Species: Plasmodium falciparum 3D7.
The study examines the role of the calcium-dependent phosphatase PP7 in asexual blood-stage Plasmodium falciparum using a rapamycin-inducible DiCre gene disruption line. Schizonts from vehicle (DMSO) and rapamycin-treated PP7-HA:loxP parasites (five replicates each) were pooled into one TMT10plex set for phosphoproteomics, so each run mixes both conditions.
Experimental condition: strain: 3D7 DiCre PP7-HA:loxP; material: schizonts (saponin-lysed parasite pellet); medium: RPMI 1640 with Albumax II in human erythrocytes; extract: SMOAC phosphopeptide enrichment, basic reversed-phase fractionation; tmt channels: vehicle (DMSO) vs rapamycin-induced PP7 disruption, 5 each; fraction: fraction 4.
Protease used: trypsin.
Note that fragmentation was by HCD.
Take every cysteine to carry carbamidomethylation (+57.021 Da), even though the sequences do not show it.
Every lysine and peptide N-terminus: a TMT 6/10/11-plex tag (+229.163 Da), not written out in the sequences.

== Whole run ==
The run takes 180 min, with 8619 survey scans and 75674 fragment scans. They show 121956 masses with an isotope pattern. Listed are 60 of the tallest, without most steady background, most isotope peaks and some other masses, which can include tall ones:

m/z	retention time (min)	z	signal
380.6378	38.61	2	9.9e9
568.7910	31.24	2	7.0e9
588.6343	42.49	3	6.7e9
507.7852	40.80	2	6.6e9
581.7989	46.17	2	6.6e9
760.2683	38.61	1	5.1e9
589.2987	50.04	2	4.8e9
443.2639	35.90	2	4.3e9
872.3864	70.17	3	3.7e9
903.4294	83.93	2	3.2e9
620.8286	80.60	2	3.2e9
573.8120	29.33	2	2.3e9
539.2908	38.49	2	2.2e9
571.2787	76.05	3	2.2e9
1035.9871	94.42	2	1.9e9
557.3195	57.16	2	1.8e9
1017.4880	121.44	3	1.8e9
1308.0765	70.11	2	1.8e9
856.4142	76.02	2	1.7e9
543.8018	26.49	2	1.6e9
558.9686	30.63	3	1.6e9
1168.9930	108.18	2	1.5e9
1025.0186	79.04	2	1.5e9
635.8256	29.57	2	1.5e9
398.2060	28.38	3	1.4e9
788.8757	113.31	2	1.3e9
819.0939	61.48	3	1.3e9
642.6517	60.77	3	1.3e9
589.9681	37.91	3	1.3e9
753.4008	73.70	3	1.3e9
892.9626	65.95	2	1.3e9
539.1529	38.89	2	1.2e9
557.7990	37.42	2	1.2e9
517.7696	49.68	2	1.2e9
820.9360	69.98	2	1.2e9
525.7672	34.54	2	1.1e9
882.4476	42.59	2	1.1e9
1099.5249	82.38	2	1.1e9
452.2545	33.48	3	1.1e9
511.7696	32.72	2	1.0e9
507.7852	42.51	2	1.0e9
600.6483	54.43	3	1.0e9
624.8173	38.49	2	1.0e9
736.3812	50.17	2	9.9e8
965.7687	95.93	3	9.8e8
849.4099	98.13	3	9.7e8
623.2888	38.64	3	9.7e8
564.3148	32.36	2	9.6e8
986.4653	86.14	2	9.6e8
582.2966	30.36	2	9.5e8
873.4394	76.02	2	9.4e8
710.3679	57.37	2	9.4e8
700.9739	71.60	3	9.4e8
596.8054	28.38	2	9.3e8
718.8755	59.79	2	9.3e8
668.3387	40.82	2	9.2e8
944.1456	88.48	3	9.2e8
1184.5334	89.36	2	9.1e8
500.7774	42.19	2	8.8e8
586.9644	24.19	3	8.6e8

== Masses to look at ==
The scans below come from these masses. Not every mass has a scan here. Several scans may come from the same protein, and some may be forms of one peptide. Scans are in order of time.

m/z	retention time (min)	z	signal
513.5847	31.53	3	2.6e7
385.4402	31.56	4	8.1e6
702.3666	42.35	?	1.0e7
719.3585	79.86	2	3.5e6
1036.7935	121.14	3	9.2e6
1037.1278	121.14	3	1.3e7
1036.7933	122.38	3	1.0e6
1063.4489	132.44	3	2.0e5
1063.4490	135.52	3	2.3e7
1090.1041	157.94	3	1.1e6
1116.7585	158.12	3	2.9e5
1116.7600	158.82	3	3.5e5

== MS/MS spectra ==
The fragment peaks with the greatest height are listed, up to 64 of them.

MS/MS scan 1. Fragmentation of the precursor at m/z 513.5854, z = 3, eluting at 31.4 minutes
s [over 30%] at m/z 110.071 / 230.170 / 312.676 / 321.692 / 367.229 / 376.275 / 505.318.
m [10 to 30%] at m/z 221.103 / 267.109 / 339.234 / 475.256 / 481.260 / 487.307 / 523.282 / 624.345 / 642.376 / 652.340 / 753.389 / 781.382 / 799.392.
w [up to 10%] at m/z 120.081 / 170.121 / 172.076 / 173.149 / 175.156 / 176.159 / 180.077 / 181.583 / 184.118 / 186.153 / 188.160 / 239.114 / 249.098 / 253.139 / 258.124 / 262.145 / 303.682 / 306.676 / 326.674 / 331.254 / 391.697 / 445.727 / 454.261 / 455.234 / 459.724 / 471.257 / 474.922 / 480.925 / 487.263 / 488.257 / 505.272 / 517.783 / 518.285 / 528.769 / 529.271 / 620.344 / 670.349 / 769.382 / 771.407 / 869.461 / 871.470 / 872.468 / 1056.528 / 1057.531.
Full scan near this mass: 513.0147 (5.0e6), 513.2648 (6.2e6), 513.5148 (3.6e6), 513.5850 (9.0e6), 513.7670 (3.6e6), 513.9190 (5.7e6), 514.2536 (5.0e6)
Leading candidate: HSS[Phospho]FEHEK [95%]
Source protein: Basal complex protein BCP1 (PF3D7_1436200, Q8ILA2)
Matched peaks: y1 376.28, y2 505.32, y3 642.38, y3++ 321.69, b1 367.23, b1++ 184.12, b2 454.26, y2-H2O 487.31, b3-H3PO4 523.28, b3-H3PO4++ 262.15, b4-H3PO4 670.35, b5-H3PO4 799.39, a1 339.23, p-H3PO4+++ 480.93, int. EH-CO 239.11, int. EH-H2O 249.10, int. EH 267.11, imm H 110.07, imm F 120.08, cleaved tag 230.17

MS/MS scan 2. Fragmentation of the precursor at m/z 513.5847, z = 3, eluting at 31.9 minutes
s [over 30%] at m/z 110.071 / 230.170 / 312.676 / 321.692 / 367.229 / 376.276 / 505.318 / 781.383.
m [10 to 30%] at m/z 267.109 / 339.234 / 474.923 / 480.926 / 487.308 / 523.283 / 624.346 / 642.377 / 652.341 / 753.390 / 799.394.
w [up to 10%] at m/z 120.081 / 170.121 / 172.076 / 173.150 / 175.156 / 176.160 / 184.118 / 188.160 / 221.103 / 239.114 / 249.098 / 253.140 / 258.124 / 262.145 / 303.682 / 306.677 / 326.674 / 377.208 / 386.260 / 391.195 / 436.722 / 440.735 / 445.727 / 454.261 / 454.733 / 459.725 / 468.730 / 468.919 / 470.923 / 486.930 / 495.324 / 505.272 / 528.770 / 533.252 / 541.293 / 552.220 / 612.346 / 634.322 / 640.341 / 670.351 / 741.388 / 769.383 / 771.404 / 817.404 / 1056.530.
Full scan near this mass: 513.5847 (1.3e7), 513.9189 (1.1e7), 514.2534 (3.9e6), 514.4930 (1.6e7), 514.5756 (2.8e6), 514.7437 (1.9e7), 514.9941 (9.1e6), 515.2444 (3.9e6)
The same precursor as scan 1. Shared peaks include scan 1's b1, b1++, b2, y1, y2, y3 and y3++.
Leading candidate: HSS[Phospho]FEHEK [95%]
Source protein: Basal complex protein BCP1 (PF3D7_1436200, Q8ILA2)
Matched peaks: y1 376.28, y2 505.32, y3 642.38, y3++ 321.69, b1 367.23, b1++ 184.12, b2 454.26, y2-H2O 487.31, y4-H2O++ 377.21, b3-H3PO4 523.28, b3-H3PO4++ 262.15, b4-H3PO4 670.35, b5-H3PO4 799.39, b6-H3PO4++ 468.73, b7-H3PO4++ 533.25, a1 339.23, p-H3PO4+++ 480.93, int. EH-CO 239.11, int. EH-H2O 249.10, int. EH 267.11, imm H 110.07, imm F 120.08, cleaved tag 230.17

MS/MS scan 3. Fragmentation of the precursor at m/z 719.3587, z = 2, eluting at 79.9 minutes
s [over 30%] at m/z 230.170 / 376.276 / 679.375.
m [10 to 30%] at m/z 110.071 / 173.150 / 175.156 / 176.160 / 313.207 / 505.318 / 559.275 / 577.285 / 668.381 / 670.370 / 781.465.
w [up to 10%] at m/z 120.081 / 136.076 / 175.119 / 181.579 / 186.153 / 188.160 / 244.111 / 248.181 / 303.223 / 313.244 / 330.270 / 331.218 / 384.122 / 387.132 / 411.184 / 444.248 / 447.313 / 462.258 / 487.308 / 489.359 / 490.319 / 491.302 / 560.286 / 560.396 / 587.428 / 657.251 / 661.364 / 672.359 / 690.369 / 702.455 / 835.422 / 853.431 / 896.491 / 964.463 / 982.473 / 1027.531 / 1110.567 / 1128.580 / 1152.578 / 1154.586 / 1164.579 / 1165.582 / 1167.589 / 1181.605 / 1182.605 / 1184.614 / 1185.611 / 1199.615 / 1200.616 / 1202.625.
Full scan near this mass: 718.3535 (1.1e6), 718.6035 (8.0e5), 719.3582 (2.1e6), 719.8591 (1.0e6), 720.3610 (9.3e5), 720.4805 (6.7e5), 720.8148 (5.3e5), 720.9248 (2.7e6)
Leading candidate: T[Phospho]MDIYEK [99%]
Source protein: Basal complex protein BCP1 (PF3D7_1436200, Q8ILA2)
Matched peaks: y1 376.28, y2 505.32, y3 668.38, y4 781.47, y5 896.49, y6 1027.53, b1 411.18, b3 657.25, y2-H2O 487.31, b2-H3PO4 444.25, b3-H3PO4 559.28, b4-H3PO4 672.36, b5-H3PO4 835.42, b6-H3PO4 964.46, p-H3PO4++ 670.37, imm Y 136.08, cleaved tag 230.17

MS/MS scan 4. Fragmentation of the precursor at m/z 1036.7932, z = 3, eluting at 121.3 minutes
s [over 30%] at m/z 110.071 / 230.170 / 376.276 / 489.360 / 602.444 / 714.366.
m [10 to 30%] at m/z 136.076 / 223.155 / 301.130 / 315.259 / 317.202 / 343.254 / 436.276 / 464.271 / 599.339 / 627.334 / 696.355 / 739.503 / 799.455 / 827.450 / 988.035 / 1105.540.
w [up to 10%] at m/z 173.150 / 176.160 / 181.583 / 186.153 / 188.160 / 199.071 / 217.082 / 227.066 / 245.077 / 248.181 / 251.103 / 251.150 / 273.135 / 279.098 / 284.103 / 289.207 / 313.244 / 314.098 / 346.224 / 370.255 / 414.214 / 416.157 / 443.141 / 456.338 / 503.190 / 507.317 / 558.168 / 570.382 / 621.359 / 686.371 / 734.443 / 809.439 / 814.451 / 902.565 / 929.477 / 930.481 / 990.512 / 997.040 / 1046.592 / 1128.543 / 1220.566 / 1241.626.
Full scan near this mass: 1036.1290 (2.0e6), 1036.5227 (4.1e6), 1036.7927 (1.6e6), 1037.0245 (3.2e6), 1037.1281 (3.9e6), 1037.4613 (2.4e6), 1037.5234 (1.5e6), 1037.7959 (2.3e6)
Leading candidate: SFYSIYDDTDEDEDS[Phospho]DYHILK [65%]; or SFYSIYDDT[Phospho]DEDEDSDYHILK [35%]
Source protein: Basal complex protein BCP1 (PF3D7_1436200, Q8ILA2)
Matched peaks, taking the likeliest candidate: y1 376.28, y2 489.36, y3 602.44, y4 739.50, y4++ 370.26, y5 902.57, b1 317.20, b2 464.27, b3 627.33, b4 714.37, b5 827.45, b6 990.51, b7 1105.54, b8 1220.57, b4-H2O 696.36, b5-H2O 809.44, a1 289.21, a2 436.28, a3 599.34, a4 686.37, a5 799.46, int. DT-H2O 199.07, int. DT 217.08, int. HI-CO 223.16, int. DE-H2O 227.07, int. DE 245.08, int. YS 251.10, int. HI 251.15, int. YH-CO 273.14, int. YD 279.10, int. YH 301.13, int. YHI 414.21, int. DYH 416.16, imm H 110.07, imm Y 136.08, cleaved tag 230.17

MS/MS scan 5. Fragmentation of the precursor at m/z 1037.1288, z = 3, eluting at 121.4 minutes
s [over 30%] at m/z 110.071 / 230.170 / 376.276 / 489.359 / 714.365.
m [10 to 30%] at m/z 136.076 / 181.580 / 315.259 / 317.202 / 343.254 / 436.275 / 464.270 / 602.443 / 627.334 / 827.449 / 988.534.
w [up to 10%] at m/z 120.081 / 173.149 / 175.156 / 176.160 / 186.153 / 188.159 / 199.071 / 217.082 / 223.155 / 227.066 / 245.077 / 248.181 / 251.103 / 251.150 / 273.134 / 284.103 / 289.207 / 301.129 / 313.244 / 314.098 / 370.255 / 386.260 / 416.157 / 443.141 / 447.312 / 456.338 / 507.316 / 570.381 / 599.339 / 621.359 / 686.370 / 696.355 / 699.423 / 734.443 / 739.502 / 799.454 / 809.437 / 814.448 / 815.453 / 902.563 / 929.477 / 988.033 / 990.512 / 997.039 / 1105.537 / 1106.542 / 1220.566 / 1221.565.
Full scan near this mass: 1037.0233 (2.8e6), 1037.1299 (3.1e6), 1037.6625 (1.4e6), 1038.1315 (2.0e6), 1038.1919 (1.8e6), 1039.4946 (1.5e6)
Leading candidate: SFYSIYDDTDEDEDS[Phospho]DYHILK with an M+1 precursor [55%]; or SFYSIYDDT[Phospho]DEDEDSDYHILK with an M+1 precursor [40%]
Source protein: Basal complex protein BCP1 (PF3D7_1436200, Q8ILA2)
Matched peaks, taking the likeliest candidate: y1 376.28, y2 489.36, y3 602.44, y4 739.50, y4++ 370.26, y5 902.56, b1 317.20, b2 464.27, b3 627.33, b4 714.37, b5 827.45, b6 990.51, b7 1105.54, b8 1220.57, b4-H2O 696.36, b5-H2O 809.44, a1 289.21, a2 436.28, a3 599.34, a4 686.37, a5 799.45, int. DT-H2O 199.07, int. DT 217.08, int. HI-CO 223.16, int. DE-H2O 227.07, int. DE 245.08, int. YS 251.10, int. HI 251.15, int. YH-CO 273.13, int. YH 301.13, int. DYH 416.16, imm H 110.07, imm F 120.08, imm Y 136.08, cleaved tag 230.17, b7 M+1 1106.54, b8 M+1 1221.57

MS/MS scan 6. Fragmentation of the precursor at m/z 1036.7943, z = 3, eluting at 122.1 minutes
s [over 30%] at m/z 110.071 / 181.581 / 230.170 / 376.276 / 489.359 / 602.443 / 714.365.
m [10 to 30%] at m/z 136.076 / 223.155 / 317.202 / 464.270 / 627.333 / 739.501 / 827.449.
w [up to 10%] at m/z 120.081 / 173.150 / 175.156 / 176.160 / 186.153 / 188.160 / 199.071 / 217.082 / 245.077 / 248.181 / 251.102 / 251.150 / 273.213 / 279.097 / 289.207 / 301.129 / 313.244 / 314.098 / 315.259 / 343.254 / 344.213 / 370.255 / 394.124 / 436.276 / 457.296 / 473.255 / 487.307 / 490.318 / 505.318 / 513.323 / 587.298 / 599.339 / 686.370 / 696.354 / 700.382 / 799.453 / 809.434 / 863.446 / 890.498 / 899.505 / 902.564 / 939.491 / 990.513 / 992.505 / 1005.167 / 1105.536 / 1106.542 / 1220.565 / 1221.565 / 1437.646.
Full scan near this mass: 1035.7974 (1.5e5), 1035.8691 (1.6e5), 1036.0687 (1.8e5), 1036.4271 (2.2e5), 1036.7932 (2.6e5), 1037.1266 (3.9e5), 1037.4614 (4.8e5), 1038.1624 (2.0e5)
Leading candidate: SFYSIYDDTDEDEDS[Phospho]DYHILK [60%]; or SFYSIYDDT[Phospho]DEDEDSDYHILK [35%]
Source protein: Basal complex protein BCP1 (PF3D7_1436200, Q8ILA2)
Matched peaks, taking the likeliest candidate: y1 376.28, y2 489.36, y3 602.44, y4 739.50, y4++ 370.26, y5 902.56, b1 317.20, b2 464.27, b3 627.33, b4 714.37, b5 827.45, b6 990.51, b7 1105.54, b8 1220.57, b4-H2O 696.35, b5-H2O 809.43, a1 289.21, a2 436.28, a3 599.34, a4 686.37, a5 799.45, int. DT-H2O 199.07, int. DT 217.08, int. HI-CO 223.16, int. DE 245.08, int. YS 251.10, int. HI 251.15, int. YD 279.10, int. YH 301.13, int. YDD 394.12, imm H 110.07, imm F 120.08, imm Y 136.08, cleaved tag 230.17, b8 M+1 1221.57

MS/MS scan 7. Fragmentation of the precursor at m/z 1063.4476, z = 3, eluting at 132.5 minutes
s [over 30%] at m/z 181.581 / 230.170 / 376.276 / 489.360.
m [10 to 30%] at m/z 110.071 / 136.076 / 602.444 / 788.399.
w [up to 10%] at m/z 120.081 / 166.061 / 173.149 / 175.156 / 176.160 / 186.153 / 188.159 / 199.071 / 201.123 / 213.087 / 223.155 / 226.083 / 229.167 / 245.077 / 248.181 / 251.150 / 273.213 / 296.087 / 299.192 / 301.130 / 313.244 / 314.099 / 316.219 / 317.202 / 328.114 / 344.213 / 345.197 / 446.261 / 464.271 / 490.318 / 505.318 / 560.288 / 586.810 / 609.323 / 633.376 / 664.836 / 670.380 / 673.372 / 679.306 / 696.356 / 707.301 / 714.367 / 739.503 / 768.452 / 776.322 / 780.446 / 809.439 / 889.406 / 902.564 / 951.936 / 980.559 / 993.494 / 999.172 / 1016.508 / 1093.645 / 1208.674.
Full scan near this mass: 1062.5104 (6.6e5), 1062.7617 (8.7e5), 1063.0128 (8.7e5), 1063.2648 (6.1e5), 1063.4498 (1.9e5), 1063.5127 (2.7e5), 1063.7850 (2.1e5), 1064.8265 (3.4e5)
Leading candidate: S[Phospho]FYSIYDDT[Phospho]DEDEDSDYHILK [25%]; or S[Phospho]FYSIYDDTDEDEDS[Phospho]DYHILK [25%]; or S[Phospho]FYSIY[Phospho]DDTDEDEDSDYHILK [25%]
Source protein: Basal complex protein BCP1 (PF3D7_1436200, Q8ILA2), if the peptide is right
Matched peaks, taking the likeliest candidate: y1 376.28, y2 489.36, y3 602.44, y4 739.50, y5 902.56, b3 707.30, b2-H3PO4 446.26, b3-H3PO4 609.32, b4-H3PO4 696.36, b4-H2O 776.32, b5-H3PO4 809.44, b5-H2O 889.41, a3 679.31, imm H 110.07, imm F 120.08, imm Y 136.08, cleaved tag 230.17

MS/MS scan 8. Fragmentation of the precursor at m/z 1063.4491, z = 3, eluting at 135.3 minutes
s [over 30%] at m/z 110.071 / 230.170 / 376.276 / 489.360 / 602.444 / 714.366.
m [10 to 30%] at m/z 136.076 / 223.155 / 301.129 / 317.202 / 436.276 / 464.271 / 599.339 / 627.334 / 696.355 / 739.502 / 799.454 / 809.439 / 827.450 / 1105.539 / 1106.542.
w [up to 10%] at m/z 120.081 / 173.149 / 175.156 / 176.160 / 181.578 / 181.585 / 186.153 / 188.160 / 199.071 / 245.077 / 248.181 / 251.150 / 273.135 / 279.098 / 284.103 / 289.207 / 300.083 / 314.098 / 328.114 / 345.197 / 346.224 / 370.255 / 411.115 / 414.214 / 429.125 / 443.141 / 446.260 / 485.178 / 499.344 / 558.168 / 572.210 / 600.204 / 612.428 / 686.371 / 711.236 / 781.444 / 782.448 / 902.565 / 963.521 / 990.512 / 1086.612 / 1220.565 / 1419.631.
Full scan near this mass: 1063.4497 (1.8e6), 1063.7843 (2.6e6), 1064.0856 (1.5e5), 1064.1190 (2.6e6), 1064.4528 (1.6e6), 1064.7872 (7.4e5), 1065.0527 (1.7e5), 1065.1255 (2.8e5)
Leading candidate: SFYSIYDDT[Phospho]DEDEDS[Phospho]DYHILK [98%]
Source protein: Basal complex protein BCP1 (PF3D7_1436200, Q8ILA2)
Matched peaks: y1 376.28, y2 489.36, y3 602.44, y4 739.50, y4++ 370.26, y5 902.57, b1 317.20, b2 464.27, b3 627.33, b4 714.37, b5 827.45, b6 990.51, b7 1105.54, b8 1220.57, y7-H3PO4 1086.61, b2-H2O 446.26, b4-H2O 696.36, b5-H2O 809.44, a1 289.21, a2 436.28, a3 599.34, a4 686.37, a5 799.45, int. HI-CO 223.16, int. DE 245.08, int. HI 251.15, int. YH-CO 273.14, int. YD 279.10, int. YH 301.13, int. YHI 414.21, imm H 110.07, imm F 120.08, imm Y 136.08, cleaved tag 230.17, b7 M+1 1106.54

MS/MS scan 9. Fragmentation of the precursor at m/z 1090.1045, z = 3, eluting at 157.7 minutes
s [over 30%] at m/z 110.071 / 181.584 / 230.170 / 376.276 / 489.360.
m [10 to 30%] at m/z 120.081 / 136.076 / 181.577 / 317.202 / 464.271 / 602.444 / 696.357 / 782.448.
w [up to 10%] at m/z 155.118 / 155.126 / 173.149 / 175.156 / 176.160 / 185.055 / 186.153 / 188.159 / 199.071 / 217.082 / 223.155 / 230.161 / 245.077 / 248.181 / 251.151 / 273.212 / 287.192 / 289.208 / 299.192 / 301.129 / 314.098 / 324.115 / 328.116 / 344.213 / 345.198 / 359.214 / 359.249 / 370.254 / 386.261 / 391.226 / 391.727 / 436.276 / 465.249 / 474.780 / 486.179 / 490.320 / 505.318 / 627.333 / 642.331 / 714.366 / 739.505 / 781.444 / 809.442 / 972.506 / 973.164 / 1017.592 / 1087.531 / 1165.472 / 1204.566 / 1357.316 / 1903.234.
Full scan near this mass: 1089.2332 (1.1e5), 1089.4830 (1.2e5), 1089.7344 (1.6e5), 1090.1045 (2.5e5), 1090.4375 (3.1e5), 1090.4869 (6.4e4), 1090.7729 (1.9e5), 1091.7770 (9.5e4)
Relative to scan 8, the neutral mass is about 79.97 Da heavier. Recurring here: scan 8's b1, b2, b3, y1, y2, y3, y4 and y4++.
Leading candidate: SFYS[Phospho]IYDDT[Phospho]DEDEDS[Phospho]DYHILK [80%]; or SFYS[Phospho]IYDDTDEDEDS[Phospho]DY[Phospho]HILK [5%]
Source protein: Basal complex protein BCP1 (PF3D7_1436200, Q8ILA2)
Matched peaks, taking the likeliest candidate: y1 376.28, y2 489.36, y3 602.44, y4 739.51, y4++ 370.25, y6 1017.59, b1 317.20, b2 464.27, b3 627.33, y1-NH3 359.25, b4-H3PO4 696.36, b5-H3PO4 809.44, b6-H3PO4 972.51, b7-H3PO4 1087.53, a1 289.21, a2 436.28, int. DE-CO 217.08, int. HI-CO 223.16, int. DE 245.08, int. HI 251.15, int. YH 301.13, imm H 110.07, imm F 120.08, imm Y 136.08, cleaved tag 230.17

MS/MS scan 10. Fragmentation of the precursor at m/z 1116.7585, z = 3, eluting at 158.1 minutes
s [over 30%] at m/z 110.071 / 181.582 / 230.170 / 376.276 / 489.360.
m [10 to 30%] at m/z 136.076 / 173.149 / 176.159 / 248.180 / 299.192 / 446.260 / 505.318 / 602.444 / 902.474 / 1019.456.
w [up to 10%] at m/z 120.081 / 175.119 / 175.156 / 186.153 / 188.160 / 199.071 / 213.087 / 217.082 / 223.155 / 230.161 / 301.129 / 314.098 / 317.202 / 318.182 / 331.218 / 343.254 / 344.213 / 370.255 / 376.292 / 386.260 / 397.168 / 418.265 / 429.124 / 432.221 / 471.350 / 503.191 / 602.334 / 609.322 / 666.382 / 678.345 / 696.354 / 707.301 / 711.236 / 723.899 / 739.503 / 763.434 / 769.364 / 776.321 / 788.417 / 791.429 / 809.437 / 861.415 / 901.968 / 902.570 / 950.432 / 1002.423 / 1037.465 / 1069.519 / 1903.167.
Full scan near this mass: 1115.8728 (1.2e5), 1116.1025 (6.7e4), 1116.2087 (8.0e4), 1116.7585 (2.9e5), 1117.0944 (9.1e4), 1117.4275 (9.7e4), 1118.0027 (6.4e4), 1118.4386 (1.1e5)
Relative to scan 8, this peptide measures about 159.93 Da heavier. Shared peaks include scan 8's y1, y2, y3, y4, y4++ and y5.
Leading candidate: S[Phospho]FYSIY[Phospho]DDT[Phospho]DEDEDS[Phospho]DYHILK [70%]; or S[Phospho]FYS[Phospho]IY[Phospho]DDT[Phospho]DEDEDSDYHILK [10%]; or S[Phospho]FYS[Phospho]IY[Phospho]DDTDEDEDS[Phospho]DYHILK [5%]
Source protein: Basal complex protein BCP1 (PF3D7_1436200, Q8ILA2)
Matched peaks, taking the likeliest candidate: y1 376.28, y2 489.36, y3 602.44, y4 739.50, y4++ 370.26, y5 902.57, b1 397.17, b3 707.30, y2-H2O 471.35, b2-H3PO4 446.26, b3-H3PO4 609.32, b4-H3PO4 696.35, b4-H2O 776.32, b5-H3PO4 809.44, imm H 110.07, imm F 120.08, imm Y 136.08, cleaved tag 230.17

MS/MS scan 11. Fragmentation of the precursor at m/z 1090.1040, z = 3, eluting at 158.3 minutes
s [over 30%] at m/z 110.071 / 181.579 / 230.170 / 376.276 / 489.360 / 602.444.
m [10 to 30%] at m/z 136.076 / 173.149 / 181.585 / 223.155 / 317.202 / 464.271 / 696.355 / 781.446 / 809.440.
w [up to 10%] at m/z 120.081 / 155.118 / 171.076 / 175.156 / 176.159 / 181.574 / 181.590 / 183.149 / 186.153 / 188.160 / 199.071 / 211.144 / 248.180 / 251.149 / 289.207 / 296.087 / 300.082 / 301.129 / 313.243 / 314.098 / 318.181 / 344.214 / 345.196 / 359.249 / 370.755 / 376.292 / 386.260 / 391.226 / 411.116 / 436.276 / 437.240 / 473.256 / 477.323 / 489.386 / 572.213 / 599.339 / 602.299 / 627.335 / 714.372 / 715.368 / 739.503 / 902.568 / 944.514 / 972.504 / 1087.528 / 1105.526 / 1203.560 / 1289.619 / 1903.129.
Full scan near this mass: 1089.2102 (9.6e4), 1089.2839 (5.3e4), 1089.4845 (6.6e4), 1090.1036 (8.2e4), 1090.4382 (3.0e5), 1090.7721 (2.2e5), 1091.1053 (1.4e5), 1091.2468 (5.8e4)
Relative to scan 8, this peptide measures about 79.96 Da heavier. Recurring here: scan 8's b1, b2, b3, y1, y2, y3, y4 and y5.
Leading candidate: SFYS[Phospho]IYDDT[Phospho]DEDEDS[Phospho]DYHILK [85%]; or SFYS[Phospho]IYDDTDEDEDS[Phospho]DY[Phospho]HILK [5%]
Source protein: Basal complex protein BCP1 (PF3D7_1436200, Q8ILA2)
Matched peaks, taking the likeliest candidate: y1 376.28, y2 489.36, y3 602.44, y4 739.50, y5 902.57, b1 317.20, b2 464.27, b3 627.34, y1-NH3 359.25, b4-H3PO4 696.36, b5-H3PO4 809.44, b6-H3PO4 972.50, b7-H3PO4 1087.53, a1 289.21, a2 436.28, a3 599.34, int. HI-CO 223.16, int. HI 251.15, int. YH 301.13, imm H 110.07, imm F 120.08, imm Y 136.08, cleaved tag 230.17

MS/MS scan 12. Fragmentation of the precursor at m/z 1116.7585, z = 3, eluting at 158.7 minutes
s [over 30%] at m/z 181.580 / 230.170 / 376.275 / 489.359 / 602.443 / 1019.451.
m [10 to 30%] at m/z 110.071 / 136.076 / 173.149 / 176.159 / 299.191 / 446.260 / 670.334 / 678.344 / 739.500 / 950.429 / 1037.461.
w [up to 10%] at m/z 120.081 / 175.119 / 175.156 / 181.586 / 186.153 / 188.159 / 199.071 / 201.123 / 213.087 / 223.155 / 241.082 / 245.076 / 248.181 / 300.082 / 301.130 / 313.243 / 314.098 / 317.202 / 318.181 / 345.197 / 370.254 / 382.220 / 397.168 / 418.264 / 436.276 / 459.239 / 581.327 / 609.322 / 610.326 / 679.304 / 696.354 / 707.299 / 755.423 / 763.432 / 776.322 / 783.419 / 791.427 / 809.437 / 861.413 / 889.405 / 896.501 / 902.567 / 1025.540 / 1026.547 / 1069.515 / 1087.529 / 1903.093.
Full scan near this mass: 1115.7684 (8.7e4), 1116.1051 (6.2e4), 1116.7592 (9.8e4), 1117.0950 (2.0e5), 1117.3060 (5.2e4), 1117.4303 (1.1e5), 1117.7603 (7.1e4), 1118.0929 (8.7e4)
Leading candidate: S[Phospho]FYSIYDDT[Phospho]DEDEDS[Phospho]DY[Phospho]HILK [45%]; or S[Phospho]FYSIY[Phospho]DDT[Phospho]DEDEDS[Phospho]DYHILK [35%]; or S[Phospho]FYSIY[Phospho]DDT[Phospho]DEDEDSDY[Phospho]HILK [5%]
Source protein: Basal complex protein BCP1 (PF3D7_1436200, Q8ILA2)
Matched peaks, taking the likeliest candidate: y1 376.28, y2 489.36, y3 602.44, y4 739.50, y4++ 370.25, b1 397.17, b3 707.30, b2-H3PO4 446.26, b3-H3PO4 609.32, b4-H3PO4 696.35, b4-H2O 776.32, b5-H3PO4 809.44, b5-H2O 889.41, b7-H3PO4 1087.53, a3 679.30, imm H 110.07, imm F 120.08, imm Y 136.08, cleaved tag 230.17

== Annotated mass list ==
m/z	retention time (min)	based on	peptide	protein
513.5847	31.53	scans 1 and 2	HSS[Phospho]FEHEK	Basal complex protein BCP1 (Q8ILA2)
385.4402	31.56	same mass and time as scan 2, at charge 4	HSS[Phospho]FEHEK	Basal complex protein BCP1 (Q8ILA2)
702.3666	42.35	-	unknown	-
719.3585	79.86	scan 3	T[Phospho]MDIYEK	Basal complex protein BCP1 (Q8ILA2)
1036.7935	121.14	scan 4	SFYSIYDDTDEDEDS[Phospho]DYHILK (site uncertain)	Basal complex protein BCP1 (Q8ILA2)
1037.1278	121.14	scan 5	SFYSIYDDTDEDEDS[Phospho]DYHILK with an M+1 precursor (site uncertain)	Basal complex protein BCP1 (Q8ILA2)
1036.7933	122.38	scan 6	SFYSIYDDTDEDEDS[Phospho]DYHILK (site uncertain)	Basal complex protein BCP1 (Q8ILA2)
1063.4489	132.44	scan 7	S[Phospho]FYSIYDDT[Phospho]DEDEDSDYHILK (only a guess)	Basal complex protein BCP1 (Q8ILA2), if the peptide is right
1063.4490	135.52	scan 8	SFYSIYDDT[Phospho]DEDEDS[Phospho]DYHILK	Basal complex protein BCP1 (Q8ILA2)
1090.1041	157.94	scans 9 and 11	SFYS[Phospho]IYDDT[Phospho]DEDEDS[Phospho]DYHILK (site uncertain)	Basal complex protein BCP1 (Q8ILA2)
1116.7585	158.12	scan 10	S[Phospho]FYSIY[Phospho]DDT[Phospho]DEDEDS[Phospho]DYHILK (site uncertain)	Basal complex protein BCP1 (Q8ILA2)
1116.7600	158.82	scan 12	S[Phospho]FYSIYDDT[Phospho]DEDEDS[Phospho]DY[Phospho]HILK (site uncertain)	Basal complex protein BCP1 (Q8ILA2)

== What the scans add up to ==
- Scans 1, 2, 3, 4, 5, 6, 8, 9, 10, 11 and 12: 3 peptides of Basal complex protein BCP1 (PF3D7_1436200, Q8ILA2). These scans cover residues 85-92, 99-119 and 134-140 of its 2269 residues. Scan 7 may belong here too.